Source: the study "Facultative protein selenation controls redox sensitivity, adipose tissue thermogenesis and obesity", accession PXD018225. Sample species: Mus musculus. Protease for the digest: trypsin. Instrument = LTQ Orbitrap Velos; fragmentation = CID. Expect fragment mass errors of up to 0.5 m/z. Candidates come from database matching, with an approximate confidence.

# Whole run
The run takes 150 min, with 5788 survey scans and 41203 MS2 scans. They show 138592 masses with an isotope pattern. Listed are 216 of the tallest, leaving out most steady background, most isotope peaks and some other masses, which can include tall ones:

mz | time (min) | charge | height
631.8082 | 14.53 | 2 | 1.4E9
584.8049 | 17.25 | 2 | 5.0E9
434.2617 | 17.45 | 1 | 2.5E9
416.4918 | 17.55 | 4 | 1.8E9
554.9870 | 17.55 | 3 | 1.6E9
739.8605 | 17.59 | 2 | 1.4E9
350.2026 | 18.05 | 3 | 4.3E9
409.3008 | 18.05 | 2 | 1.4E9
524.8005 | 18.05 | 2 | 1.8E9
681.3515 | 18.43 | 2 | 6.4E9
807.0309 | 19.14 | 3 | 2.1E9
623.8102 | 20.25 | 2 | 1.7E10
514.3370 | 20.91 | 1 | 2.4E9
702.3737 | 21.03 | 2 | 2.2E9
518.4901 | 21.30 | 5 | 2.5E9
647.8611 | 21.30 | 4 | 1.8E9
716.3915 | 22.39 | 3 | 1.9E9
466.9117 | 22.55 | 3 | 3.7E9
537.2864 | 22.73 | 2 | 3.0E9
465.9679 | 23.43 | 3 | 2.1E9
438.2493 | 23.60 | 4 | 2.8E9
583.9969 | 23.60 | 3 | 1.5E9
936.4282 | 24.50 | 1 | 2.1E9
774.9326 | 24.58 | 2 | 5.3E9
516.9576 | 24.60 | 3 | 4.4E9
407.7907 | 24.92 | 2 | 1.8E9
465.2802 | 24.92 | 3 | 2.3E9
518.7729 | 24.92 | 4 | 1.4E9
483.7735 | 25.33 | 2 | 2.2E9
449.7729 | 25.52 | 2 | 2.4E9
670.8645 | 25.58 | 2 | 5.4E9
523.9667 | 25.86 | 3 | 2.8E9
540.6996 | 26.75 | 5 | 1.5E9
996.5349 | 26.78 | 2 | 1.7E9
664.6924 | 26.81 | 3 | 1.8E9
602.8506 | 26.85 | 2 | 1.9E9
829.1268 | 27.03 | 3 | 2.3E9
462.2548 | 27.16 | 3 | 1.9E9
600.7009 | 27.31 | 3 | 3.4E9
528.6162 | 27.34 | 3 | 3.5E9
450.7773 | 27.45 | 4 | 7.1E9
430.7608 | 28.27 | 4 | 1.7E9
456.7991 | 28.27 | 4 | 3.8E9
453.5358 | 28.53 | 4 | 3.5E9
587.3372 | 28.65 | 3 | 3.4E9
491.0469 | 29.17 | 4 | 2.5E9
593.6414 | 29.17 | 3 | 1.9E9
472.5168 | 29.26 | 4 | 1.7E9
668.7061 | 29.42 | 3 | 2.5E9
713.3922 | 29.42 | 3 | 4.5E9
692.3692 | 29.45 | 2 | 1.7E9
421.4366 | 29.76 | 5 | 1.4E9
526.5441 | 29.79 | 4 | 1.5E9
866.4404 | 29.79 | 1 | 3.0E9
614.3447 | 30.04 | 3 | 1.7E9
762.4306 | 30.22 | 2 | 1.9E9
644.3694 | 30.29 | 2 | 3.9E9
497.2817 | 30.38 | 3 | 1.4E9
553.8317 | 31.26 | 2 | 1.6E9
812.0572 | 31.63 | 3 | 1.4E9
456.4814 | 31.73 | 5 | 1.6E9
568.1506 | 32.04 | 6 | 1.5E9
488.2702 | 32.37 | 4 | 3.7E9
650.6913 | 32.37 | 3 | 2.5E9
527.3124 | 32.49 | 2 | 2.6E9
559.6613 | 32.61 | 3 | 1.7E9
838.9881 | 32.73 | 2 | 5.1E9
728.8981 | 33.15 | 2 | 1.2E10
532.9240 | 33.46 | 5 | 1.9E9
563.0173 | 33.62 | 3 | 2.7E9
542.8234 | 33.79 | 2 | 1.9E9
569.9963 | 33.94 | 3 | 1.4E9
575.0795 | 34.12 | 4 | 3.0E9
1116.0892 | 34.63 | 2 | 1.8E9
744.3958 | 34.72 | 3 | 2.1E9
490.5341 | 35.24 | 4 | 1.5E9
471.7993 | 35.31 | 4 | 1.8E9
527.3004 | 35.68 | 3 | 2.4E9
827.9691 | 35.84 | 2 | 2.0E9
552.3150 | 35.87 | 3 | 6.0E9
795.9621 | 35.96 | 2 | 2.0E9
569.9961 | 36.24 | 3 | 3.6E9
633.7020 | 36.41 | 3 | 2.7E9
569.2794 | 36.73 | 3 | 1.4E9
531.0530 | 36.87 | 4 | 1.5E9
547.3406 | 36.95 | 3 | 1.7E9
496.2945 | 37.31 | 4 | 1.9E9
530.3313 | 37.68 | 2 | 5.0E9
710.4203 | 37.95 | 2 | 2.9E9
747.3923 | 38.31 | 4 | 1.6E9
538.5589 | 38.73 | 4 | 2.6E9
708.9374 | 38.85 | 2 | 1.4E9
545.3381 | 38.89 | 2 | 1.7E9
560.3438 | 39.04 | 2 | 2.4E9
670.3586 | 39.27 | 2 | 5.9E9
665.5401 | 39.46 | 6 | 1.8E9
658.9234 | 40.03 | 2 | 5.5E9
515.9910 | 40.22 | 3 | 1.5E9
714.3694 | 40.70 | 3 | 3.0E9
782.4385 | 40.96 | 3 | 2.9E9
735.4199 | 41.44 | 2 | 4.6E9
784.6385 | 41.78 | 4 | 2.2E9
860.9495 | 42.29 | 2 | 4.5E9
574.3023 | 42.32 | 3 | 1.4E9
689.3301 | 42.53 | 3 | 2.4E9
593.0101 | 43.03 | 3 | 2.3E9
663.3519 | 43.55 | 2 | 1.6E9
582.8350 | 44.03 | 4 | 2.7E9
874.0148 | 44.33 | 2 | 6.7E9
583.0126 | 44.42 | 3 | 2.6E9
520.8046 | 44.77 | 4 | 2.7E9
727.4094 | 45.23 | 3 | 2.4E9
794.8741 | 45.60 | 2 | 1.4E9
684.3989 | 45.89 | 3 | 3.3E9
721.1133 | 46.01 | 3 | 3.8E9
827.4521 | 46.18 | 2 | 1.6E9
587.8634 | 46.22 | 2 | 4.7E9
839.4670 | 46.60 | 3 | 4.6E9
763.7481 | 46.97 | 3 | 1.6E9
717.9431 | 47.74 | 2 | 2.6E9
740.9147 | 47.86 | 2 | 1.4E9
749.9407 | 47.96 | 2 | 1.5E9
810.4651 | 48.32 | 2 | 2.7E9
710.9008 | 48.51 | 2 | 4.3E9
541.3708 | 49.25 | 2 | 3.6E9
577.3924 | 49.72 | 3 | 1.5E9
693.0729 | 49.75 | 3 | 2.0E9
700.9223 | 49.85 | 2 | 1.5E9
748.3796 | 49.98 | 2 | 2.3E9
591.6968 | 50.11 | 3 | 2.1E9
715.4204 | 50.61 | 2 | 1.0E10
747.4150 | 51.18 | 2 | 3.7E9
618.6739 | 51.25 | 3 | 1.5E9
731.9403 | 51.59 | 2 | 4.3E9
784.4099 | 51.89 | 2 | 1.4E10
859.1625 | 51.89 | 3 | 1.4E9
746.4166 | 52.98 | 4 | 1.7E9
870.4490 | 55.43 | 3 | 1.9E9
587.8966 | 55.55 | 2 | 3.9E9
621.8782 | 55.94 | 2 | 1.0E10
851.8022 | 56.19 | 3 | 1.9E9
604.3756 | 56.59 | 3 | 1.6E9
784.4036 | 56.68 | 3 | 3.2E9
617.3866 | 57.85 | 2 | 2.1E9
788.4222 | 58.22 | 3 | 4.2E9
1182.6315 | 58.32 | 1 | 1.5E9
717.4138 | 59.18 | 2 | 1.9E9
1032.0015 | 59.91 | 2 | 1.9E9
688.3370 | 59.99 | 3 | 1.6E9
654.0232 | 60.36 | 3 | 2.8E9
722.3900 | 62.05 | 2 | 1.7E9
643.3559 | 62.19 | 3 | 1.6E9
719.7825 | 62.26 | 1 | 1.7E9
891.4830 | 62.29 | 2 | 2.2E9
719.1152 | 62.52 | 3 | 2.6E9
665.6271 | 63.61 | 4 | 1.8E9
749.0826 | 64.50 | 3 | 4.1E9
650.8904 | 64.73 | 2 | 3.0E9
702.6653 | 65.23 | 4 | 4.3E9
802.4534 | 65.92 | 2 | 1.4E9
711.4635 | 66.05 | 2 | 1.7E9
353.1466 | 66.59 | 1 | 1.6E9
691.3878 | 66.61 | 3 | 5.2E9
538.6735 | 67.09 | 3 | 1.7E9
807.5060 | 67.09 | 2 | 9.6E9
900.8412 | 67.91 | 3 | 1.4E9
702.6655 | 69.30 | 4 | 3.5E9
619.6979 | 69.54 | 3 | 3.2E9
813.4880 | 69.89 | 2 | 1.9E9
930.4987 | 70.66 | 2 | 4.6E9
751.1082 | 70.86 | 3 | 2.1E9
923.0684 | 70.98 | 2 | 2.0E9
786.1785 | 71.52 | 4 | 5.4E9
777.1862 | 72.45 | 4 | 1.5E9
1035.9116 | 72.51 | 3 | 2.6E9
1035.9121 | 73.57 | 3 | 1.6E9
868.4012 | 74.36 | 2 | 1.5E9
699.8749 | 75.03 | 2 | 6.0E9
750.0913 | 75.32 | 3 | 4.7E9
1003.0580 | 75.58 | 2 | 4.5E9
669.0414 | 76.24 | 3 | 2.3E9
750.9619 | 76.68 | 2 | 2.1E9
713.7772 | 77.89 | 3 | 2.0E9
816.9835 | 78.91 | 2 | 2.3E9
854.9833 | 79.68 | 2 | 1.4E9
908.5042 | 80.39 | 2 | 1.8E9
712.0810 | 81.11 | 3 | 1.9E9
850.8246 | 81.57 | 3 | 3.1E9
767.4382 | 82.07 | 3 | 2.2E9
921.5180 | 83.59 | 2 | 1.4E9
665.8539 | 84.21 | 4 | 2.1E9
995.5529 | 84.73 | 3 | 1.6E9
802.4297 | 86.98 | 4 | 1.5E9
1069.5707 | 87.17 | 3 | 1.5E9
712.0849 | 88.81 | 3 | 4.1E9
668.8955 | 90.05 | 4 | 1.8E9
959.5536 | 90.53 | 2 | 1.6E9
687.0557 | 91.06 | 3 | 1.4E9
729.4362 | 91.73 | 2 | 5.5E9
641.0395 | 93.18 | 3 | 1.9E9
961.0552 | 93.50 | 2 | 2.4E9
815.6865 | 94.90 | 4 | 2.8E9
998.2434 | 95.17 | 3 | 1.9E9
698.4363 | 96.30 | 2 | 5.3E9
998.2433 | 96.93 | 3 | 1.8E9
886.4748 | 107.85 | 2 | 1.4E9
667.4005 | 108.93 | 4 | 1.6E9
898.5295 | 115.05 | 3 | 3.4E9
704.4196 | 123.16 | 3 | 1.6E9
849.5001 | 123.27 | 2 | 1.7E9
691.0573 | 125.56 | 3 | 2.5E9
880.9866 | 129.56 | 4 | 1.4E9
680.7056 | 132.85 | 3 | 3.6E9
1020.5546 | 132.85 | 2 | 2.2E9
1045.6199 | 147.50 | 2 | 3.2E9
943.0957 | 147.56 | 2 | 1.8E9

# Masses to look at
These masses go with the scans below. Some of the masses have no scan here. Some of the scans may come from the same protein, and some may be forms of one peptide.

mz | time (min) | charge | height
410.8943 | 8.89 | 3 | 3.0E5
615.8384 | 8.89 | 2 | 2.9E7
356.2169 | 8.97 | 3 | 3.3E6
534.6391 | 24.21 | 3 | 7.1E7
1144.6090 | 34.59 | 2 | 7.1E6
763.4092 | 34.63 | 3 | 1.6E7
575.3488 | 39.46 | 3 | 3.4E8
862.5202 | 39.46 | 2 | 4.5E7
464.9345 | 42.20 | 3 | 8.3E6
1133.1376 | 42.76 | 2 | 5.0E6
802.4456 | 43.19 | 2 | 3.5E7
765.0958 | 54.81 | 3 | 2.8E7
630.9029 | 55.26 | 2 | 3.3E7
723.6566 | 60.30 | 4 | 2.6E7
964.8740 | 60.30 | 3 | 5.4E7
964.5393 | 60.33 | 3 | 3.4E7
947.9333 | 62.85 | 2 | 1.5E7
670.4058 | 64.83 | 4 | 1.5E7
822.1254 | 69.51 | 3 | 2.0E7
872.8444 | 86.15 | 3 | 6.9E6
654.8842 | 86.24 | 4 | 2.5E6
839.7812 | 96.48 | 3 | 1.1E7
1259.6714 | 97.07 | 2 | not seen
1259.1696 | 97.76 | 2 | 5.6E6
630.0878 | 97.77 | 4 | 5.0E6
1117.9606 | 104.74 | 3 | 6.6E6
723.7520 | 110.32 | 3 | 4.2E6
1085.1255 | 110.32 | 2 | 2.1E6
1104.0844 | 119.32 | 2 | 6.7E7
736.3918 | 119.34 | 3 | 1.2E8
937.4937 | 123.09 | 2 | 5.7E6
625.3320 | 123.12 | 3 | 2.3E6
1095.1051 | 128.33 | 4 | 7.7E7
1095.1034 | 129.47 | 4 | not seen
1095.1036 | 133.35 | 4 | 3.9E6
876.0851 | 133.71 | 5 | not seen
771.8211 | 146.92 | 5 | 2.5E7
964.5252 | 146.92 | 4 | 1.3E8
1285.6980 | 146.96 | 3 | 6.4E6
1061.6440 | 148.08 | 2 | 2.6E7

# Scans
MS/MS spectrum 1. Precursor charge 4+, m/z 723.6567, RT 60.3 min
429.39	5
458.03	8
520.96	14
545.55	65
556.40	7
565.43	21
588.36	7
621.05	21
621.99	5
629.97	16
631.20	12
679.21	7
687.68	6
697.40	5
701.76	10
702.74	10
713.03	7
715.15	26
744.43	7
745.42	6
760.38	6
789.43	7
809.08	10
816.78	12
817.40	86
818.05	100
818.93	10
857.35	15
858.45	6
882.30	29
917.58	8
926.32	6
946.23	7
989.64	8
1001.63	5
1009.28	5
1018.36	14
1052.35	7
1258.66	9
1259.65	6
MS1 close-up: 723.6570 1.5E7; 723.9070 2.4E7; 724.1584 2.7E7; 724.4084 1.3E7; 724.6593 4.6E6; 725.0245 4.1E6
Assigned peaks: [(789.43, "y5"), (817.40, "y10²⁺"), (545.55, "y10³⁺"), (882.30, "y11²⁺ +E"), (588.36, "y11³⁺"), (917.58, "y12²⁺ +A"), (946.23, "y13²⁺ +G"), (989.64, "y14²⁺ +S"), (1018.36, "y15²⁺ +G"), (679.21, "y15³⁺"), (744.43, "b5"), (857.35, "b6 +I"), (1001.63, "b8 +GS"), (565.43, "b10²⁺ +GA"), (629.97, "b11²⁺ +E"), (816.78, "b14²⁺ +PYI"), (1052.35, "b16²⁺ +K(tmt)N"), (621.05, "b11-H2O²⁺"), (1258.66, "b11 or b20²⁺"), (858.45, "b6 M+1")]
What it could be:
* (tmt)-VLMGNIGSGAEPYIK(tmt)NPDSNK(tmt) | almost certain, 99%
Source protein: Dedicator of cytokinesis protein 10 (Dock10, Q8BZN6)

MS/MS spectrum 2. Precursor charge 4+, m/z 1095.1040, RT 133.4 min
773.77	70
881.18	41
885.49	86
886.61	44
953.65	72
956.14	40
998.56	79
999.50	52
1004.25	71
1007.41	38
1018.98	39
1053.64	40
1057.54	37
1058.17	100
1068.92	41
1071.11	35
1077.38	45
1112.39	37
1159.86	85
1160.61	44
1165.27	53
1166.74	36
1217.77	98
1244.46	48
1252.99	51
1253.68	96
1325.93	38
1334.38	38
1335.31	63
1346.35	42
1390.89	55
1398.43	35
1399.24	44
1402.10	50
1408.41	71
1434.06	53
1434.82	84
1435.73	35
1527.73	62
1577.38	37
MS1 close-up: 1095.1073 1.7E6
Assigned peaks: [(1252.99, "y17²⁺"), (1334.38, "y18²⁺ +Y"), (1398.43, "y19²⁺ +Q"), (1434.06, "y20²⁺ +A"), (885.49, "b6"), (998.56, "b7 +L"), (886.61, "b6 M+1"), (999.50, "b7 M+1")]
What it could be:
* (tmt)-LEIGQDLVQVSVAQYADTVK(tmt)PEFYLNSYTNK(tmt)R as its M+1 isotope | about even, 55%
Source protein: Collagen alpha-3(VI) chain (Col6a3, E9PWQ3), if the peptide is right

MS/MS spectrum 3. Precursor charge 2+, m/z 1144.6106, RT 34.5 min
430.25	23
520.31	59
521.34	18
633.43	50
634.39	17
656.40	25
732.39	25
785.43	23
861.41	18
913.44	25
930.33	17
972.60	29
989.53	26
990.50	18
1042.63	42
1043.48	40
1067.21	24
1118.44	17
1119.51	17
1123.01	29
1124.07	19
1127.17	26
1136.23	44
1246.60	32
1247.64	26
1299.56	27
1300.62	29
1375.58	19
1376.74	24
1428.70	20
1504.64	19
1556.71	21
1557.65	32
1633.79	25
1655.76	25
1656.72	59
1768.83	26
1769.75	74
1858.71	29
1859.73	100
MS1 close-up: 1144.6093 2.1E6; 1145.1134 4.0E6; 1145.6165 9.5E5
Assigned peaks: [(520.31, "y3 +GSK(tmt)"), (633.43, "y4 +I"), (732.39, "y5 +V"), (861.41, "y6 +E"), (989.53, "y7 +Q"), (1118.44, "y8 +E"), (1246.60, "y9 +Q"), (1375.58, "y10 +E"), (430.25, "b2 +(tmt)-SL"), (656.40, "b4 +PE"), (785.43, "b5 +E"), (913.44, "b6 +Q"), (1042.63, "b7 +E"), (1299.56, "b9 +QE"), (1556.71, "b11 +QE"), (1655.76, "b12 +V"), (1768.83, "b13 +I"), (972.60, "y7-NH3"), (521.34, "y3 M+1"), (634.39, "y4 M+1"), (990.50, "y7 M+1"), (1247.64, "y9 M+1")]
What it could be:
* (tmt)-SLPEEQEQEQEVIGSK(tmt) | almost certain, 99%
Source protein: Neurogenic locus notch homolog protein 2 (Notch2, O35516)

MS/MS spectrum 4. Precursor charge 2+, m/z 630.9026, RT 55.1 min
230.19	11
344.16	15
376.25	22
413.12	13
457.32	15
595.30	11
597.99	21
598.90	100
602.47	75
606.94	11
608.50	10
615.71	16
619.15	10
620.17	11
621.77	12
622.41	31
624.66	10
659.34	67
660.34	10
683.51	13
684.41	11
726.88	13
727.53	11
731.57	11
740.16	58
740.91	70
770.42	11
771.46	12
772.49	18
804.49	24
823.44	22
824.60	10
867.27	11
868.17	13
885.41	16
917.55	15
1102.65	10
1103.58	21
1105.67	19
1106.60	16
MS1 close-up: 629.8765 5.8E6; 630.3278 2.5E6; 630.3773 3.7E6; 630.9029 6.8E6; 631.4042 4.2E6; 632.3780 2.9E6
Assigned peaks: [(376.25, "y1 +K(tmt)"), (602.47, "y3 +LL"), (804.49, "y5 +SD"), (917.55, "y6 +L"), (344.16, "b1 +(tmt)-N"), (457.32, "b2 +L"), (659.34, "b4 +SD"), (772.49, "b5 +L"), (885.41, "b6 +L"), (621.77, "parent-H2O²⁺"), (660.34, "b4 M+1")]
What it could be:
* (tmt)-NLSDLLK(tmt) | about even, 60%
* (tmt)-NLSDLIK(tmt) | less likely, 30%
Source protein: Dedicator of cytokinesis protein 10 (Dock10, Q8BZN6) (or a close relative)

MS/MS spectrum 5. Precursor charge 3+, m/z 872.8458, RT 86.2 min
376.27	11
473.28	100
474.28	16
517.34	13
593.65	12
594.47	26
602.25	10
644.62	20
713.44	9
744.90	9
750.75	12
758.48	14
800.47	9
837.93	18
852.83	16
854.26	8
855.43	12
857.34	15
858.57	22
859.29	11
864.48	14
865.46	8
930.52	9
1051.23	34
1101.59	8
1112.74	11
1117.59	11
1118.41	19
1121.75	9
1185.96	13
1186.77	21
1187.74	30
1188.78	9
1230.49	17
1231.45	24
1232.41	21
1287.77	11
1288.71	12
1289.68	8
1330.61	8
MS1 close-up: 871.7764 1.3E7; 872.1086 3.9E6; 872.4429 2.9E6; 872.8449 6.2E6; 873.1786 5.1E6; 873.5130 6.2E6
Assigned peaks: [(376.27, "y1 +K(tmt)"), (1186.77, "y6"), (1287.77, "y7 +T"), (644.62, "y7²⁺"), (750.75, "y9²⁺ +LV"), (1101.59, "y16²⁺"), (517.34, "b2 +(tmt)-WT"), (713.44, "b4 +PV"), (800.47, "b5 +S"), (1117.59, "b8 +MAD"), (1230.49, "b9 +L")]
What it could be:
* (tmt)-WTPVSMADLVTPEQVK(tmt)K(tmt) | highly likely, 90%
Source protein: Cyclin-G-associated kinase (Gak, Q99KY4)

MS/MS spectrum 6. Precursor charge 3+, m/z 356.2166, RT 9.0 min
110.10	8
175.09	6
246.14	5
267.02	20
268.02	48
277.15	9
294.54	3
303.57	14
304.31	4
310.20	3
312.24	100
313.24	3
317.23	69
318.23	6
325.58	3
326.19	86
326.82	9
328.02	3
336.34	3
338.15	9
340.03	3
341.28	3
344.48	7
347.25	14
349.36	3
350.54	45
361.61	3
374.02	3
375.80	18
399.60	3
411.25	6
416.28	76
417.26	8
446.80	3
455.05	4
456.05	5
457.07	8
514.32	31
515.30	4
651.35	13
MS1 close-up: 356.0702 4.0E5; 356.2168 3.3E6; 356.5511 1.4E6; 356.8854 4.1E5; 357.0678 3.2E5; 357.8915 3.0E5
Assigned peaks: [(175.09, "y1 +R"), (246.14, "y2 +A"), (317.23, "y3 +A"), (416.28, "y4 +V"), (277.15, "y5²⁺ +H"), (514.32, "b3 +(tmt)-ING"), (651.35, "b4 +H"), (326.19, "b4²⁺"), (375.80, "b5²⁺ +V"), (411.25, "b6²⁺ +A"), (446.80, "b7²⁺ +A"), (350.54, "parent-H2O³⁺"), (110.10, "immonium H"), (417.26, "y4 M+1"), (515.30, "b3 M+1")]
What it could be:
* (tmt)-INGHVAAR | almost certain, 99%
Source protein: Branched-chain alpha-ketoacid dehydrogenase kinase (Bckdk, O55028)

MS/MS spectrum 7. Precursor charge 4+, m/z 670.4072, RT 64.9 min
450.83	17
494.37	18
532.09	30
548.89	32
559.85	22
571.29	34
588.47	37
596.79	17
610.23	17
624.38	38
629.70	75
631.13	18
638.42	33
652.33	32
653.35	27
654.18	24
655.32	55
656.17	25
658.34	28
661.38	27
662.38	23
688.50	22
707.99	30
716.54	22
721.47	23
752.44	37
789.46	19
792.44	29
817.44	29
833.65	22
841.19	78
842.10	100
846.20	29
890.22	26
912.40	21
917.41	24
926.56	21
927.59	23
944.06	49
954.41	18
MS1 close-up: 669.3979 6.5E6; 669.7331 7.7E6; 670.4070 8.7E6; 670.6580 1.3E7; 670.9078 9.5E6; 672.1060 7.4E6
Assigned peaks: [(532.09, "y5²⁺"), (588.47, "y6²⁺ +L"), (652.33, "y7²⁺ +Q"), (890.22, "y11²⁺"), (954.41, "y12²⁺ +E"), (658.34, "b2 +(tmt)-K(tmt)A"), (450.83, "b4²⁺ +IE"), (494.37, "b5²⁺ +S"), (559.85, "b6²⁺ +M"), (624.38, "b7²⁺ +E"), (688.50, "b8²⁺ +Q"), (752.44, "b9²⁺ +Q"), (917.41, "b12²⁺ +LSE"), (716.54, "y8²⁺ or y2-NH3")]
What it could be:
* (tmt)-K(tmt)AIESMEQQLSELK(tmt)K(tmt) | almost certain, 99%
Source protein: Nucleoprotein TPR (Tpr, F6ZDS4)

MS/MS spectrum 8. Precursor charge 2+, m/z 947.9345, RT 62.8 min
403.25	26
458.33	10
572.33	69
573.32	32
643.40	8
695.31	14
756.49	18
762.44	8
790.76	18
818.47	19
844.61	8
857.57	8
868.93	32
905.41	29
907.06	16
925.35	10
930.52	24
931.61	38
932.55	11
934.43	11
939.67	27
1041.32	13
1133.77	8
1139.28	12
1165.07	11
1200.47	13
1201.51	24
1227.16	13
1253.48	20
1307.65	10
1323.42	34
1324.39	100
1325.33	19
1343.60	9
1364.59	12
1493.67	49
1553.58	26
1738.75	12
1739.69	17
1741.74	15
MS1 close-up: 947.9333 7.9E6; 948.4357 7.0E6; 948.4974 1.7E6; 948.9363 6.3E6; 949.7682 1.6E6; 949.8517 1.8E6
Assigned peaks: [(403.25, "y2 +C(nem)R"), (695.31, "y4 +YE"), (1139.28, "y7 +SC(nem)E"), (1323.42, "y9 +AL"), (572.33, "b3 +(tmt)-IND"), (643.40, "b4 +A"), (756.49, "b5 +L"), (1200.47, "b8 +SC(nem)E"), (573.32, "b3 M+1")]
What it could be:
* (tmt)-INDALSC(nem)EYEC(nem)R | highly likely, 90%
Source protein: Protein FAM98B (Fam98b, Q80VD1)

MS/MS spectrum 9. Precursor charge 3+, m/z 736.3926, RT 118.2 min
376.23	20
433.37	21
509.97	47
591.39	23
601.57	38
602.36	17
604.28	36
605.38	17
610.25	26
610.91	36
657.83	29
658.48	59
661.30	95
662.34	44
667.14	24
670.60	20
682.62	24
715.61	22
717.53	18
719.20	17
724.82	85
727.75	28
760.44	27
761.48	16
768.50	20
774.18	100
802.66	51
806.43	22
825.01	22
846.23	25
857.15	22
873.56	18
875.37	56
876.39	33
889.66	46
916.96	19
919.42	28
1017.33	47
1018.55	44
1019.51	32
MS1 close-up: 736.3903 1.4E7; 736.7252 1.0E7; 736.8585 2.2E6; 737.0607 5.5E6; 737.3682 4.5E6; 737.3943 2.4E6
Assigned peaks: [(604.28, "y5"), (661.30, "y6 +G"), (760.44, "y7 +V"), (875.37, "y8 +D"), (591.39, "b3 +(tmt)-DFV"), (806.43, "b5 +TN"), (919.42, "b6 +L"), (610.25, "b9²⁺ +VNS"), (667.14, "b10²⁺ +L"), (724.82, "b11²⁺ +D"), (774.18, "b12²⁺ +V"), (802.66, "b13²⁺ +G"), (846.23, "b14²⁺ +S"), (1017.33, "b17²⁺ +DNI"), (657.83, "b10-H2O²⁺"), (605.38, "y5 M+1"), (662.34, "y6 M+1"), (761.48, "y7 M+1"), (876.39, "y8 M+1")]
What it could be:
* (tmt)-DFVTNLVNSLDVGSDNIR | highly likely, 90%
Source protein: Collagen alpha-3(VI) chain (Col6a3, E9PWQ3)

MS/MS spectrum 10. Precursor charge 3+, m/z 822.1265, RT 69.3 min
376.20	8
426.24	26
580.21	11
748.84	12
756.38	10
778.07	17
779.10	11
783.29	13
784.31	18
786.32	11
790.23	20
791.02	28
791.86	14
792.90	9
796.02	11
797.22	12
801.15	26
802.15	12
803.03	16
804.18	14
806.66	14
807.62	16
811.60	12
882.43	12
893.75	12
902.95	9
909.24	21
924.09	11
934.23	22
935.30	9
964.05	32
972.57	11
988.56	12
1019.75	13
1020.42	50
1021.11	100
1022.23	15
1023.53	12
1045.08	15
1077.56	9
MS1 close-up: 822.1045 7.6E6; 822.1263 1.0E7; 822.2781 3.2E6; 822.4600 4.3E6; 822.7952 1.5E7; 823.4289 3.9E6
Assigned peaks: [(426.24, "y4"), (1023.53, "y10"), (1077.56, "b10"), (778.07, "b15²⁺"), (806.66, "b16²⁺ +G"), (1020.42, "b9 or b20²⁺")]
What it could be:
* (tmt)-GSQGPPGPIGPPGLIGEQGIPGPR | about even, 60%
Source protein: Collagen alpha-3(VI) chain (Col6a3, E9PWQ3), if the peptide is right

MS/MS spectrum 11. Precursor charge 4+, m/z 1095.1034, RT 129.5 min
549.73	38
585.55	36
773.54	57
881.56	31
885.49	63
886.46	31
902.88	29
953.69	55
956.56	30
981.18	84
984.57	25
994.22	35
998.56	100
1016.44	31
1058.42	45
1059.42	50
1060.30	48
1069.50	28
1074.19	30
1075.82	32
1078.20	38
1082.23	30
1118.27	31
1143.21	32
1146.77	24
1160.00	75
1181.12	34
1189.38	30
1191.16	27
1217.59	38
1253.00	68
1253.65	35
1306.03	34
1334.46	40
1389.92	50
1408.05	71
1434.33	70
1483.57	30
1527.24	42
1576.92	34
Assigned peaks: [(881.56, "y12²⁺"), (1217.59, "y16²⁺"), (1253.00, "y17²⁺ +A"), (1334.46, "y18²⁺ +Y"), (1434.33, "y20²⁺ +AQ"), (956.56, "y20³⁺"), (1483.57, "y21²⁺ +V"), (1527.24, "y22²⁺ +S"), (585.55, "b3 +(tmt)-LEI"), (885.49, "b6 +GQD"), (998.56, "b7 +L"), (1069.50, "a8"), (1576.92, "y23²⁺ or b24²⁺"), (886.46, "b6 M+1")]
What it could be:
* (tmt)-LEIGQDLVQVSVAQYADTVK(tmt)PEFYLN(deam)SYTNK(tmt)R | about even, 60%
* (tmt)-LEIGQDLVQVSVAQYADTVK(tmt)PEFYLNSYTN(deam)K(tmt)R | less likely, 10%
Source protein: Collagen alpha-3(VI) chain (Col6a3, E9PWQ3), if the peptide is right

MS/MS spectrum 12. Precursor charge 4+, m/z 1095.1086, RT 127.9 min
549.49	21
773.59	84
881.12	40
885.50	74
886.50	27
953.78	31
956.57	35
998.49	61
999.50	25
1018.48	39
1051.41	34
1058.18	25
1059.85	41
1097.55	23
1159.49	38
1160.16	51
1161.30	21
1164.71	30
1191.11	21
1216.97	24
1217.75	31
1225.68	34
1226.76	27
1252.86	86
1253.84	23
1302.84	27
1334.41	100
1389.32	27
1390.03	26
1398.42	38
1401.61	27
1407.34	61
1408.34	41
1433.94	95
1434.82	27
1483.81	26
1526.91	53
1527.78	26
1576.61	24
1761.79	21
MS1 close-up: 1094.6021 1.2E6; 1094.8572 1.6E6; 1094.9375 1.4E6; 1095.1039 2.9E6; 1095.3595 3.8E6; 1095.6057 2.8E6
Assigned peaks: [(881.12, "y12²⁺"), (1059.85, "y13²⁺ +K(tmt)"), (1216.97, "y16²⁺ +DTV"), (1252.86, "y17²⁺ +A"), (1334.41, "y18²⁺ +Y"), (1398.42, "y19²⁺ +Q"), (1433.94, "y20²⁺ +A"), (956.57, "y20³⁺"), (1526.91, "y22²⁺ +SV"), (1018.48, "y22³⁺"), (1576.61, "y23²⁺ +V"), (1051.41, "y23³⁺"), (1164.71, "y26³⁺ +LVQ"), (1302.84, "y30³⁺"), (885.50, "b6"), (998.49, "b7 +L"), (1097.55, "b8 +V"), (549.49, "b8²⁺"), (1225.68, "b9 +Q"), (1401.61, "b31³⁺"), (1389.32, "y19-H2O²⁺"), (886.50, "b6 M+1"), (999.50, "b7 M+1"), (1226.76, "b9 M+1")]
What it could be:
* (tmt)-LEIGQDLVQVSVAQYADTVK(tmt)PEFYLNSYTNK(tmt)R as its M+1 isotope | highly likely, 95%
Source protein: Collagen alpha-3(VI) chain (Col6a3, E9PWQ3)

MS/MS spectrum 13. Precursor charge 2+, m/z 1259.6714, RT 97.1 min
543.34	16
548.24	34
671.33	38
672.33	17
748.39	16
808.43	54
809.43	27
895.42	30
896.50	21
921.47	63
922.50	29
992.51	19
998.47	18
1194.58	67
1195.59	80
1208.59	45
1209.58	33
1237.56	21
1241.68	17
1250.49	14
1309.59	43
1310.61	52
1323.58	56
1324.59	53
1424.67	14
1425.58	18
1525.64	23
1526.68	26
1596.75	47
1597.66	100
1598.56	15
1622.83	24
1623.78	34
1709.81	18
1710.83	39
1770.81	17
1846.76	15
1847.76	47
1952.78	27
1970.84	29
Assigned peaks: [(548.24, "y4"), (748.39, "y6 +TV"), (895.42, "y7 +F"), (1194.58, "y10 +SLV"), (1309.59, "y11 +D"), (1424.67, "y12 +D"), (1525.64, "y13 +T"), (1596.75, "y14 +A"), (1709.81, "y15 +I"), (1846.76, "y16 +H"), (543.34, "b3 +(tmt)-AEL"), (671.33, "b4 +Q"), (808.43, "b5 +H"), (921.47, "b6 +I"), (992.51, "b7 +A"), (1208.59, "b9 +TD"), (1323.58, "b10 +D"), (1622.83, "b13 +SLV"), (672.33, "b4 M+1"), (809.43, "b5 M+1"), (896.50, "y7 M+1"), (922.50, "b6 M+1"), (1209.58, "b9 M+1"), (1324.59, "b10 M+1"), (1526.68, "y13 M+1")]
What it could be:
* (tmt)-AELQHIATDDSLVFTVPEFR as its M+1 isotope | almost certain, 99%
Source protein: Collagen alpha-3(VI) chain (Col6a3, E9PWQ3)

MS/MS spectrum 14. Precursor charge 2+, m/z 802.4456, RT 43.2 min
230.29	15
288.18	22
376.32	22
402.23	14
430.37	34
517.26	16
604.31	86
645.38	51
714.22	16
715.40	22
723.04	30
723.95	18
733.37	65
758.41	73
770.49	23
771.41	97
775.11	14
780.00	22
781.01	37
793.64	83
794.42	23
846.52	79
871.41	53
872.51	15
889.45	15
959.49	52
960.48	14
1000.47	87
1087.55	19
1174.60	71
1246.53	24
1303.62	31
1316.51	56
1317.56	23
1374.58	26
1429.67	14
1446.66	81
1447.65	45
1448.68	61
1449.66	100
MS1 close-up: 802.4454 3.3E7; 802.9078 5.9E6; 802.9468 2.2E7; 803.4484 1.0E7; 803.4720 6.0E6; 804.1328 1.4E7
Assigned peaks: [(376.32, "y1 +K(tmt)"), (604.31, "y2 +C(nem)"), (733.37, "y3 +E"), (846.52, "y4 +L"), (959.49, "y5 +L"), (1087.55, "y6 +Q"), (1174.60, "y7 +S"), (1303.62, "y8 +E"), (430.37, "b2 +(tmt)-AE"), (517.26, "b3 +S"), (645.38, "b4 +Q"), (758.41, "b5 +L"), (871.41, "b6 +L"), (1000.47, "b7 +E"), (715.40, "y3-H2O"), (402.23, "a2"), (793.64, "parent-H2O²⁺"), (872.51, "b6 M+1"), (960.48, "y5 M+1")]
What it could be:
* (tmt)-AESQLLEC(nem)K(tmt) | almost certain, 99%
Source protein: Nucleoprotein TPR (Tpr, F6ZDS4)

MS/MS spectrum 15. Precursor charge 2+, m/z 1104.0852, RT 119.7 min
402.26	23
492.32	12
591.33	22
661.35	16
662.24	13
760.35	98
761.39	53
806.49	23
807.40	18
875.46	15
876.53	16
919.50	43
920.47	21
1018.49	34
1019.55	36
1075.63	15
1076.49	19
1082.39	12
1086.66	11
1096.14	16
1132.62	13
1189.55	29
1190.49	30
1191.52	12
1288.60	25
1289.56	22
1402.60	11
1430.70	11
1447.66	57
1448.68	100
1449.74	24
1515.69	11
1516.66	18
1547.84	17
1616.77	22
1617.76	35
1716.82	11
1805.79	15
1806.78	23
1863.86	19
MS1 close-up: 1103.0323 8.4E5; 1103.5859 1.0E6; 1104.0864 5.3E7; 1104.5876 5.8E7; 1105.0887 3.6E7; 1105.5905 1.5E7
The same neutral mass as scan 9, at another charge, but 2 min later. The peaks in common include that scan's b3, b5, b6, y6, y7 and y8.
Assigned peaks: [(402.26, "y3 +NIR"), (661.35, "y6 +GSD"), (760.35, "y7 +V"), (875.46, "y8 +D"), (1075.63, "y10 +SL"), (1189.55, "y11 +N"), (1288.60, "y12 +V"), (1515.69, "y14 +NL"), (1616.77, "y15 +T"), (492.32, "b2 +(tmt)-DF"), (591.33, "b3 +V"), (806.49, "b5 +TN"), (919.50, "b6 +L"), (1018.49, "b7 +V"), (1132.62, "b8 +N"), (1447.66, "b11 +SLD"), (1805.79, "b15"), (1430.70, "b11-NH3"), (761.39, "y7 M+1"), (920.47, "b6 M+1"), (1289.56, "y12 M+1")]
What it could be:
* (tmt)-DFVTNLVNSLDVGSDNIR | almost certain, 99%
Source protein: Collagen alpha-3(VI) chain (Col6a3, E9PWQ3)

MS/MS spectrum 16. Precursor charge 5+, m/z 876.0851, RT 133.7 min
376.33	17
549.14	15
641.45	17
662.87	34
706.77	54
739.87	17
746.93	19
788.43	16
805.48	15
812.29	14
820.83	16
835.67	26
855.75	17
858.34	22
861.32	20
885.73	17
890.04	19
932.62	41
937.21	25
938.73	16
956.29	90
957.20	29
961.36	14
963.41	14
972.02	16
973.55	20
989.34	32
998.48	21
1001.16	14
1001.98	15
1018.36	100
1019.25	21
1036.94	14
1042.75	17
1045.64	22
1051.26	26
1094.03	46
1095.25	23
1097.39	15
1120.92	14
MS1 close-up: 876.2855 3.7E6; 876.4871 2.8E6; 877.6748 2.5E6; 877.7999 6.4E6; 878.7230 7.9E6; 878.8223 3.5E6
Assigned peaks: [(835.67, "y17³⁺"), (890.04, "y18³⁺ +Y"), (932.62, "y19³⁺ +Q"), (956.29, "y20³⁺ +A"), (989.34, "y21³⁺ +V"), (1018.36, "y22³⁺ +S"), (1094.03, "y24³⁺ +QV"), (998.48, "b7"), (662.87, "b10²⁺ +VQV")]
What it could be:
* (tmt)-LEIGQDLVQVSVAQYADTVK(tmt)PEFYLNSYTNK(tmt)R | highly likely, 90%
Source protein: Collagen alpha-3(VI) chain (Col6a3, E9PWQ3)

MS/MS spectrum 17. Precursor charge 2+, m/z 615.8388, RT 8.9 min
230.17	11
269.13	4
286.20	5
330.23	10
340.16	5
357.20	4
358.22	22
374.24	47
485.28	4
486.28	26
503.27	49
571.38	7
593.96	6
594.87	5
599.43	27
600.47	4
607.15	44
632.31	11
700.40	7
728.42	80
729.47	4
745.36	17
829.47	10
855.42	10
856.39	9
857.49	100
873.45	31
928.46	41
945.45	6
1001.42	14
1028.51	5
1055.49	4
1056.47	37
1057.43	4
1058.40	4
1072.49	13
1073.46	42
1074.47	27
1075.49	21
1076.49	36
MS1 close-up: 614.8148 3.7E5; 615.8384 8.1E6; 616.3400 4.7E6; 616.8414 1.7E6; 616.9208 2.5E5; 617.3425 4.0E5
Assigned peaks: [(374.24, "y3 +AQR"), (503.27, "y4 +E"), (632.31, "y5 +E"), (745.36, "y6 +L"), (873.45, "y7 +Q"), (358.22, "b1 +(tmt)-Q"), (486.28, "b2 +Q"), (599.43, "b3 +L"), (728.42, "b4 +E"), (857.49, "b5 +E"), (928.46, "b6 +A"), (1056.47, "b7 +Q"), (286.20, "y2-NH3"), (357.20, "y3-NH3"), (485.28, "y4-H2O"), (855.42, "y7-H2O"), (330.23, "a1"), (571.38, "a3"), (700.40, "a4"), (829.47, "a5"), (1028.51, "a7"), (607.15, "parent-H2O²⁺"), (600.47, "b3 M+1"), (729.47, "b4 M+1"), (1057.43, "b7 M+1")]
What it could be:
* (tmt)-QQLEEAQR | almost certain, 99%
Source protein: Collagen alpha-3(VI) chain (Col6a3, E9PWQ3)

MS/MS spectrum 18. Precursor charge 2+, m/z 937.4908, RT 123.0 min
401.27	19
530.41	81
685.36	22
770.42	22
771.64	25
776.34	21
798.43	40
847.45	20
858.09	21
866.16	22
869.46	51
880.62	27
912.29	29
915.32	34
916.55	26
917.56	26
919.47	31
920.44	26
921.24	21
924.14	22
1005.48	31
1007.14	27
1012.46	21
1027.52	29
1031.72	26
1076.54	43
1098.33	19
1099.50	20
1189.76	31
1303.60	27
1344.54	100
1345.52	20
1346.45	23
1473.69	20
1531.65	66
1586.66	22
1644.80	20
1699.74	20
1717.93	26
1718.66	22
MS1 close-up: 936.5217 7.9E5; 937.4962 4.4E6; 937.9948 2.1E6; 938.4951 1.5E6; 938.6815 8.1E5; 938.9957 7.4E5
Assigned peaks: [(401.27, "y3 +LLR"), (530.41, "y4 +E"), (776.34, "y6 +MD"), (847.45, "y7 +A"), (1005.48, "y9 +AS"), (1076.54, "y10 +A"), (1189.76, "y11 +L"), (1303.60, "y13 +GG"), (1531.65, "y14 +C(nem)"), (685.36, "b4"), (798.43, "b5 +L"), (869.46, "b6 +A"), (1027.52, "b8 +AS"), (1344.54, "b11 +AMD"), (1473.69, "b12 +E"), (1586.66, "b13 +L"), (1699.74, "b14 +L"), (770.42, "a5"), (1345.52, "b11 M+1")]
What it could be:
* (tmt)-LC(nem)GGLAASAMDELLR | almost certain, 99%
Source protein: Malonyl-CoA decarboxylase, mitochondrial (Mlycd, Q99J39)

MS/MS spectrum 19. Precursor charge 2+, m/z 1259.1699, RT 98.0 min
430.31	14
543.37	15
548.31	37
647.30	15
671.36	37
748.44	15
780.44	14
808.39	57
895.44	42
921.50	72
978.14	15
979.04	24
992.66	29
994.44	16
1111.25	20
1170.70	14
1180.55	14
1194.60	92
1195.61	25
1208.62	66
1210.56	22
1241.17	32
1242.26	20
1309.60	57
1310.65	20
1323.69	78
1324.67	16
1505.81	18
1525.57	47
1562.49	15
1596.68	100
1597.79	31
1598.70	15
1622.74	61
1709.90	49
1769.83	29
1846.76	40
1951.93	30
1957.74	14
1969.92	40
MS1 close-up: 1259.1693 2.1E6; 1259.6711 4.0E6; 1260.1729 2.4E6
Assigned peaks: [(548.31, "y4"), (647.30, "y5 +V"), (748.44, "y6 +T"), (895.44, "y7 +F"), (994.44, "y8 +V"), (1194.60, "y10 +SL"), (1309.60, "y11 +D"), (1525.57, "y13 +TD"), (1596.68, "y14 +A"), (1709.90, "y15 +I"), (1846.76, "y16 +H"), (430.31, "b2 +(tmt)-AE"), (543.37, "b3 +L"), (671.36, "b4 +Q"), (808.39, "b5 +H"), (921.50, "b6 +I"), (992.66, "b7 +A"), (1208.62, "b9 +TD"), (1323.69, "b10 +D"), (1622.74, "b13 +SLV"), (1769.83, "b14 +F"), (1969.92, "b16 +TV"), (979.04, "y17-H2O²⁺"), (1505.81, "b12-H2O"), (1951.93, "b16-H2O"), (780.44, "a5"), (1180.55, "a9"), (1195.61, "y10 M+1"), (1310.65, "y11 M+1"), (1324.67, "b10 M+1"), (1597.79, "y14 M+1")]
What it could be:
* (tmt)-AELQHIATDDSLVFTVPEFR | almost certain, 99%
Source protein: Collagen alpha-3(VI) chain (Col6a3, E9PWQ3)

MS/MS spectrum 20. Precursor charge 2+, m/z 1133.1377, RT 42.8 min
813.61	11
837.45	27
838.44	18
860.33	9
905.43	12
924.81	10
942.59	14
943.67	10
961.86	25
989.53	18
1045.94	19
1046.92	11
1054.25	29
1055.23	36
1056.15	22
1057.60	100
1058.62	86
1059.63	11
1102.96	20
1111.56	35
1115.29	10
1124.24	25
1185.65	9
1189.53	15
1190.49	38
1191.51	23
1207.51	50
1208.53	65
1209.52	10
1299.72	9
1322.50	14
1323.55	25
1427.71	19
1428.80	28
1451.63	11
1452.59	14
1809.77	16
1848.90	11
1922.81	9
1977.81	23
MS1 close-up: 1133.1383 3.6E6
Assigned peaks: [(837.45, "y6"), (1207.51, "y9 +QLE"), (1322.50, "y10 +D"), (1451.63, "y11 +E"), (905.43, "y12²⁺ +K(tmt)"), (813.61, "b3 +(tmt)-LIK(tmt)"), (942.59, "b4 +E"), (1057.60, "b5 +D"), (1185.65, "b6 +Q"), (1427.71, "b8 +LE"), (1189.53, "y9-H2O"), (1190.49, "y9-NH3"), (838.44, "y6 M+1"), (943.67, "b4 M+1"), (1191.51, "y9-NH3 M+1")]
What it could be:
* (tmt)-LIK(tmt)EDQLEYQEELR as its M+1 isotope | more likely than not, 80%
* (tmt)-LIK(tmt)EDQLEYQ(deam)EELR | less likely, 10%
* (tmt)-LIK(tmt)EDQ(deam)LEYQEELR | less likely, 5%
Source protein: Dedicator of cytokinesis protein 10 (Dock10, Q8BZN6)

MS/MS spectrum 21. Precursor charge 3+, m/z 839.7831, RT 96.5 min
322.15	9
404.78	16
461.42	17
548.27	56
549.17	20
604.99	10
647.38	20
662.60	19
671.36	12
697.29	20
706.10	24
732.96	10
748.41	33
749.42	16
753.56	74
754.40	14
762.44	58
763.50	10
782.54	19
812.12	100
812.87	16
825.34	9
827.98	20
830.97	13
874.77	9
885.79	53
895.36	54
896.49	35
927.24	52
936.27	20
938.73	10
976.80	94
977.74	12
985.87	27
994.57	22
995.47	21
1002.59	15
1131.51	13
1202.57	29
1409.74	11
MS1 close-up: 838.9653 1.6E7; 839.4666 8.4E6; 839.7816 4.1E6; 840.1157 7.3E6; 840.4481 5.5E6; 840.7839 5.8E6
Same neutral mass as scan 19, in a different charge state, but 2 min earlier. Recurring here: that scan's b4, y4, y5, y6, y7 and y8.
Assigned peaks: [(322.15, "y2 +FR"), (548.27, "y4 +PE"), (647.38, "y5 +V"), (748.41, "y6 +T"), (895.36, "y7 +F"), (994.57, "y8 +V"), (671.36, "b4"), (404.78, "b5²⁺ +H"), (461.42, "b6²⁺ +I"), (604.99, "b9²⁺ +ATD"), (662.60, "b10²⁺ +D"), (706.10, "b11²⁺ +S"), (762.44, "b12²⁺ +L"), (812.12, "b13²⁺ +V"), (885.79, "b14²⁺ +F"), (936.27, "b15²⁺ +T"), (985.87, "b16²⁺ +V"), (753.56, "b12-H2O²⁺"), (927.24, "b15-H2O²⁺"), (976.80, "b16-H2O²⁺"), (549.17, "y4 M+1"), (749.42, "y6 M+1"), (896.49, "y7 M+1")]
What it could be:
* (tmt)-AELQHIATDDSLVFTVPEFR | almost certain, 99%
Source protein: Collagen alpha-3(VI) chain (Col6a3, E9PWQ3)

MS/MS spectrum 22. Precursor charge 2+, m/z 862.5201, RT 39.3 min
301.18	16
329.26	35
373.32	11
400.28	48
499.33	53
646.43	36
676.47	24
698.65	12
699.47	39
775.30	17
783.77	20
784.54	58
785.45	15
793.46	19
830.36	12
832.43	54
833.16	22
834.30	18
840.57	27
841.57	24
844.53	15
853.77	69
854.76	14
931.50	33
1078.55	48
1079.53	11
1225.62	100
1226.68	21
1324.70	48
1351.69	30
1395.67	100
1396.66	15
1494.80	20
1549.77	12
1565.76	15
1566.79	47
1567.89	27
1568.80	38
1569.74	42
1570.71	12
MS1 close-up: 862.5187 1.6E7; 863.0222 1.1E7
Assigned peaks: [(373.32, "y3 +PTR"), (844.53, "y5 +NK(tmt)"), (931.50, "y6 +S"), (1078.55, "y7 +F"), (1225.62, "y8 +F"), (1324.70, "y9 +V"), (1395.67, "y10 +A"), (698.65, "y10²⁺"), (329.26, "b1 +(tmt)-V"), (400.28, "b2 +A"), (499.33, "b3 +V"), (646.43, "b4 +F"), (793.46, "b5 +F"), (1351.69, "b8 +SNK(tmt)"), (676.47, "b8²⁺"), (1549.77, "b10 +PT"), (301.18, "a1"), (775.30, "b5-H2O or b10²⁺"), (853.77, "parent-H2O²⁺"), (1079.53, "y7 M+1"), (1226.68, "y8 M+1"), (1396.66, "y10 M+1")]
What it could be:
* (tmt)-VAVFFSNK(tmt)PTR | almost certain, 99%
Source protein: Collagen alpha-3(VI) chain (Col6a3, E9PWQ3)

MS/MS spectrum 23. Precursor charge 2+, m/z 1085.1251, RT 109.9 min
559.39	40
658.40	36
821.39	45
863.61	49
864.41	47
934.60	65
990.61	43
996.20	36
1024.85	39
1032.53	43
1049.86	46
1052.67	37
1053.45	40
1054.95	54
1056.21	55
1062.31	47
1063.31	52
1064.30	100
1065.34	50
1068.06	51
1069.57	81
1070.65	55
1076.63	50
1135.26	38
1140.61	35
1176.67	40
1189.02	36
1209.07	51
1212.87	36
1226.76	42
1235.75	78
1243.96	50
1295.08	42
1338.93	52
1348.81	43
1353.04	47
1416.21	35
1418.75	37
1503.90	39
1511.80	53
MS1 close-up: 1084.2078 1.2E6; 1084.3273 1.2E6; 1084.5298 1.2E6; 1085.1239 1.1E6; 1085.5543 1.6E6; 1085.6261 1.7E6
Assigned peaks: [(1235.75, "y9"), (1348.81, "y10 +I"), (1511.80, "y11 +Y"), (559.39, "b4"), (658.40, "b5 +V"), (821.39, "b6 +Y"), (934.60, "b7 +I"), (1176.67, "b10 +GNA"), (1418.75, "b12 +LE")]
What it could be:
* (tmt)-GGSQVYIGNALEYVLK(tmt) | highly likely, 90%
Source protein: Collagen alpha-3(VI) chain (Col6a3, E9PWQ3)

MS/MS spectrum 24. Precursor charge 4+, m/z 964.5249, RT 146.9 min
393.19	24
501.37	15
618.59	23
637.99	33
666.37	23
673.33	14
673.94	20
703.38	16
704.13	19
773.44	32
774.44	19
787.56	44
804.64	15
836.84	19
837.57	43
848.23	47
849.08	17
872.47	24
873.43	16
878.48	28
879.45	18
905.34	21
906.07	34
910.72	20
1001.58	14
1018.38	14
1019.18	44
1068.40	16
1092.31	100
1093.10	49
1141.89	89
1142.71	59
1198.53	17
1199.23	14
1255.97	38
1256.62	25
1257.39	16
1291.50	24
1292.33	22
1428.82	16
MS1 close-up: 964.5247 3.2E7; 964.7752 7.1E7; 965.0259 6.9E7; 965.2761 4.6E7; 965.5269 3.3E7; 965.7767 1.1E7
Assigned peaks: [(666.37, "y6"), (878.48, "y8 +PD"), (618.59, "y9²⁺ +K(tmt)"), (703.38, "y11²⁺ +AV"), (804.64, "y13²⁺ +SD"), (848.23, "y14²⁺ +S"), (1018.38, "y17²⁺ +LID"), (1092.31, "y18²⁺ +F"), (1141.89, "y19²⁺ +V"), (1198.53, "y20²⁺ +I"), (1255.97, "y21²⁺ +D"), (837.57, "y21³⁺"), (1291.50, "y22²⁺ +A"), (393.19, "b1 +(tmt)-Y"), (773.44, "b5"), (872.47, "b6 +V"), (1001.58, "b7 +E"), (501.37, "b7²⁺"), (637.99, "b10²⁺ +SDA"), (787.56, "b13²⁺ +ADI"), (1256.62, "b10-H2O"), (673.33, "b11²⁺ or y17-H2O³⁺"), (774.44, "b5 M+1"), (873.43, "b6 M+1"), (879.45, "y8 M+1")]
What it could be:
* (tmt)-YPPSVVESDAADIVFLIDSSDAVK(tmt)PDGIAHIR | almost certain, 99%
Source protein: Collagen alpha-3(VI) chain (Col6a3, E9PWQ3)

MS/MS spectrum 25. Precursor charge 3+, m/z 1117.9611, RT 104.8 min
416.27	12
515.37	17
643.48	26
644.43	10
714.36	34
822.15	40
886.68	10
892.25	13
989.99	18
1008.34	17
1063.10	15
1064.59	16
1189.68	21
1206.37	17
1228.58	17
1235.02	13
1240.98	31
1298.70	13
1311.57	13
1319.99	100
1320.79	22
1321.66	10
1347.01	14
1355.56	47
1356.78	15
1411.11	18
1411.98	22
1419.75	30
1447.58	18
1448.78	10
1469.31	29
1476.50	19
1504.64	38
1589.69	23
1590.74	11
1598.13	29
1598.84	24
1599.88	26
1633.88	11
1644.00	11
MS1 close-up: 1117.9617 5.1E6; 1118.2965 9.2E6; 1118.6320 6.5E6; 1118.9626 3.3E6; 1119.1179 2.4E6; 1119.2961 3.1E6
Assigned peaks: [(1228.58, "y10"), (822.15, "y12²⁺ +GK(tmt)"), (886.68, "y13²⁺ +E"), (1008.34, "y15²⁺ +NE"), (1064.59, "y16²⁺ +L"), (1319.99, "y21²⁺"), (1419.75, "y23²⁺ +QA"), (1469.31, "y24²⁺ +V"), (1504.64, "y25²⁺ +A"), (416.27, "b2 +(tmt)-DA"), (515.37, "b3 +V"), (714.36, "b5 +QA"), (1235.02, "b19²⁺"), (1298.70, "b20²⁺ +Q"), (1411.98, "b22²⁺ +IL"), (1476.50, "b23²⁺ +E"), (1589.69, "b25²⁺ +IL"), (643.48, "y5 or b4"), (1355.56, "y22²⁺ or b21²⁺")]
What it could be:
* (tmt)-DAVQAPLNVSLNEEGK(tmt)SQEQILEILR | almost certain, 99%
Source protein: Nucleoprotein TPR (Tpr, F6ZDS4)

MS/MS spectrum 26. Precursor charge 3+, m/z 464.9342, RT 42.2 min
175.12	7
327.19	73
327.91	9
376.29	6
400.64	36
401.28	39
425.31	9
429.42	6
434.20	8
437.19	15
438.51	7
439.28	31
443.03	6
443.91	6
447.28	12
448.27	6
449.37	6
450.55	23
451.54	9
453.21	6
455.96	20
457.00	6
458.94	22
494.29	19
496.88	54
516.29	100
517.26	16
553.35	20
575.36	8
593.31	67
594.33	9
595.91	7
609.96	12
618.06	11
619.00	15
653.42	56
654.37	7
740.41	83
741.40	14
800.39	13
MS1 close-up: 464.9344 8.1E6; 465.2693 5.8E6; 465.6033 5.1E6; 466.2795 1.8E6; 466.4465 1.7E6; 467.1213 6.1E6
Assigned peaks: [(175.12, "y1 +R"), (401.28, "y3 +LI"), (516.29, "y4 +D"), (653.42, "y5 +H"), (327.19, "y5²⁺"), (800.39, "y6 +F"), (400.64, "y6²⁺"), (450.55, "y7²⁺ +V"), (494.29, "b2 +(tmt)-YT"), (593.31, "b3 +V"), (740.41, "b4 +F"), (439.28, "b5²⁺ +H"), (496.88, "b6²⁺ +D"), (553.35, "b7²⁺ +L"), (609.96, "b8²⁺ +I"), (575.36, "b3-H2O"), (458.94, "parent-H2O³⁺"), (517.26, "y4 M+1"), (594.33, "b3 M+1"), (654.37, "y5 M+1"), (741.40, "b4 M+1")]
What it could be:
* (tmt)-YTVFHDLIR | almost certain, 99%
Source protein: Cyclin-G-associated kinase (Gak, Q99KY4)

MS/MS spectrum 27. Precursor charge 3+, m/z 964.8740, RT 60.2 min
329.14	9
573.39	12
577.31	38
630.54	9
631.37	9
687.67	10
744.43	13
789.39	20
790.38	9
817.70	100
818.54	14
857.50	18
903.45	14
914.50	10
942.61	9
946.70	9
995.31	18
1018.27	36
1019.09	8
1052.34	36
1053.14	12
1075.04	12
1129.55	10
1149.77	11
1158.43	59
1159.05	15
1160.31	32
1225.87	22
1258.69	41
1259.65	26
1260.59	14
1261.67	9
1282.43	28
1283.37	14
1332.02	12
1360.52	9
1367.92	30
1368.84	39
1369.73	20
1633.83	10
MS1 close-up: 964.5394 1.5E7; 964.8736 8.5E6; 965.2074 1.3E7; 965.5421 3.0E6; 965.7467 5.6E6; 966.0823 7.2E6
Assigned peaks: [(577.31, "y3 +SNK(tmt)"), (789.39, "y5 +PD"), (903.45, "y6 +N"), (687.67, "y8²⁺ +IK(tmt)"), (1633.83, "y10 +PY"), (817.70, "y10²⁺"), (1018.27, "y15²⁺"), (1075.04, "y16²⁺ +I"), (1160.31, "y18²⁺ +GN"), (1225.87, "y19²⁺ +M"), (1282.43, "y20²⁺ +L"), (329.14, "b1 +(tmt)-V"), (573.39, "b3 +LM"), (744.43, "b5 +GN"), (857.50, "b6 +I"), (914.50, "b7 +G"), (1129.55, "b10 +SGA"), (995.31, "b15²⁺"), (1052.34, "b16²⁺ +N"), (1158.43, "b18²⁺ +PD"), (631.37, "y13³⁺ or y7²⁺"), (1258.69, "b11 or b20²⁺"), (790.38, "y5 M+1")]
What it could be:
* (tmt)-VLMGNIGSGAEPYIK(tmt)NPDSNK(tmt) as its M+1 isotope | almost certain, 99%
Source protein: Dedicator of cytokinesis protein 10 (Dock10, Q8BZN6)

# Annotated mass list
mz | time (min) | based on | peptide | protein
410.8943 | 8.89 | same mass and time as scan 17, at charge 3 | (tmt)-QQLEEAQR | Col6a3
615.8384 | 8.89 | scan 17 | (tmt)-QQLEEAQR | Col6a3
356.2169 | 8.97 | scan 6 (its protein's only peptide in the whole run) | (tmt)-INGHVAAR | Bckdk (rests on one peptide)
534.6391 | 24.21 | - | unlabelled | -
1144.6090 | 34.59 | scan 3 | (tmt)-SLPEEQEQEQEVIGSK(tmt) | Notch2
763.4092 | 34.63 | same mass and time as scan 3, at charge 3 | (tmt)-SLPEEQEQEQEVIGSK(tmt) | Notch2
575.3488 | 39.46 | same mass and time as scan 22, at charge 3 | (tmt)-VAVFFSNK(tmt)PTR | Col6a3
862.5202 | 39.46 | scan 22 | (tmt)-VAVFFSNK(tmt)PTR | Col6a3
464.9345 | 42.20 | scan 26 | (tmt)-YTVFHDLIR | Gak
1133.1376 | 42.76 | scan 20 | (tmt)-LIK(tmt)EDQLEYQEELR as its M+1 isotope (uncertain) | Dock10
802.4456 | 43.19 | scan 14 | (tmt)-AESQLLEC(nem)K(tmt) | Tpr
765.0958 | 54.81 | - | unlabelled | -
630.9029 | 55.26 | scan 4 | (tmt)-NLSDLLK(tmt) (I or L uncertain) | Dock10 (or a close relative)
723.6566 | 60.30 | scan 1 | (tmt)-VLMGNIGSGAEPYIK(tmt)NPDSNK(tmt) | Dock10
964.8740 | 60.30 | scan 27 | (tmt)-VLMGNIGSGAEPYIK(tmt)NPDSNK(tmt) as its M+1 isotope | Dock10
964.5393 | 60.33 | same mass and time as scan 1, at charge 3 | (tmt)-VLMGNIGSGAEPYIK(tmt)NPDSNK(tmt) | Dock10
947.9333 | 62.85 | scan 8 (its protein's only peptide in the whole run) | (tmt)-INDALSC(nem)EYEC(nem)R | Fam98b (rests on one peptide)
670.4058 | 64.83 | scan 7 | (tmt)-K(tmt)AIESMEQQLSELK(tmt)K(tmt) | Tpr
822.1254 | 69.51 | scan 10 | (tmt)-GSQGPPGPIGPPGLIGEQGIPGPR (uncertain) | Col6a3, if the peptide is right
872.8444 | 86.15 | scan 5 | (tmt)-WTPVSMADLVTPEQVK(tmt)K(tmt) | Gak
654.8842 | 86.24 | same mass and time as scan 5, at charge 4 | (tmt)-WTPVSMADLVTPEQVK(tmt)K(tmt) | Gak
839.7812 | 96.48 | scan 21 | (tmt)-AELQHIATDDSLVFTVPEFR | Col6a3
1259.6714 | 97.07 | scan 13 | (tmt)-AELQHIATDDSLVFTVPEFR as its M+1 isotope | Col6a3
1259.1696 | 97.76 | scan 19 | (tmt)-AELQHIATDDSLVFTVPEFR | Col6a3
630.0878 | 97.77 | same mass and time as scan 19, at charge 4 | (tmt)-AELQHIATDDSLVFTVPEFR | Col6a3
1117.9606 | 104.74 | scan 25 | (tmt)-DAVQAPLNVSLNEEGK(tmt)SQEQILEILR | Tpr
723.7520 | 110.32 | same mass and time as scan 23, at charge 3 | (tmt)-GGSQVYIGNALEYVLK(tmt) | Col6a3
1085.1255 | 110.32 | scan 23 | (tmt)-GGSQVYIGNALEYVLK(tmt) | Col6a3
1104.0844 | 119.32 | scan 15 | (tmt)-DFVTNLVNSLDVGSDNIR | Col6a3
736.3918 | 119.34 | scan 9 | (tmt)-DFVTNLVNSLDVGSDNIR | Col6a3
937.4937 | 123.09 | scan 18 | (tmt)-LC(nem)GGLAASAMDELLR | Mlycd
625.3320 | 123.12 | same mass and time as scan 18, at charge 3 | (tmt)-LC(nem)GGLAASAMDELLR | Mlycd
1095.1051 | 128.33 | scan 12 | (tmt)-LEIGQDLVQVSVAQYADTVK(tmt)PEFYLNSYTNK(tmt)R as its M+1 isotope | Col6a3
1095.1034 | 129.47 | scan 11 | (tmt)-LEIGQDLVQVSVAQYADTVK(tmt)PEFYLN(deam)SYTNK(tmt)R (uncertain) | Col6a3, if the peptide is right
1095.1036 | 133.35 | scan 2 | (tmt)-LEIGQDLVQVSVAQYADTVK(tmt)PEFYLNSYTNK(tmt)R as its M+1 isotope (uncertain) | Col6a3, if the peptide is right
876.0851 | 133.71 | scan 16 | (tmt)-LEIGQDLVQVSVAQYADTVK(tmt)PEFYLNSYTNK(tmt)R | Col6a3
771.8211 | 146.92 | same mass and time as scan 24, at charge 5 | (tmt)-YPPSVVESDAADIVFLIDSSDAVK(tmt)PDGIAHIR | Col6a3
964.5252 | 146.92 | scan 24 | (tmt)-YPPSVVESDAADIVFLIDSSDAVK(tmt)PDGIAHIR | Col6a3
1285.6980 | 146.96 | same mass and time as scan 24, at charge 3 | (tmt)-YPPSVVESDAADIVFLIDSSDAVK(tmt)PDGIAHIR | Col6a3
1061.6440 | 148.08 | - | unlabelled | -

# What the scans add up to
- Scans 1, 4, 20 and 27: 3 peptides of Dedicator of cytokinesis protein 10 (Dock10, Q8BZN6). These scans cover residues 514-534, 970-976 and 2118-2131 of its 2187 residues. 1 of the peptides could also come from a close relative.
- Scans 5 and 26: 2 peptides of Cyclin-G-associated kinase (Gak, Q99KY4). These scans cover residues 285-293 and 1243-1259 of its 1305 residues.
- Scans 7, 14 and 25: 3 peptides of Nucleoprotein TPR (Tpr, F6ZDS4). These scans cover residues 1098-1112, 1194-1202 and 1250-1275 of its 2431 residues.
- Scans 9, 12, 13, 15, 16, 17, 19, 21, 22, 23 and 24: 7 peptides of Collagen alpha-3(VI) chain (Col6a3, E9PWQ3). These scans cover residues 386-405, 474-505, 659-676, 1303-1318, 1422-1453, 2508-2518 and 2747-2754 of its 3284 residues. Scans 2, 10 and 11 may belong here too.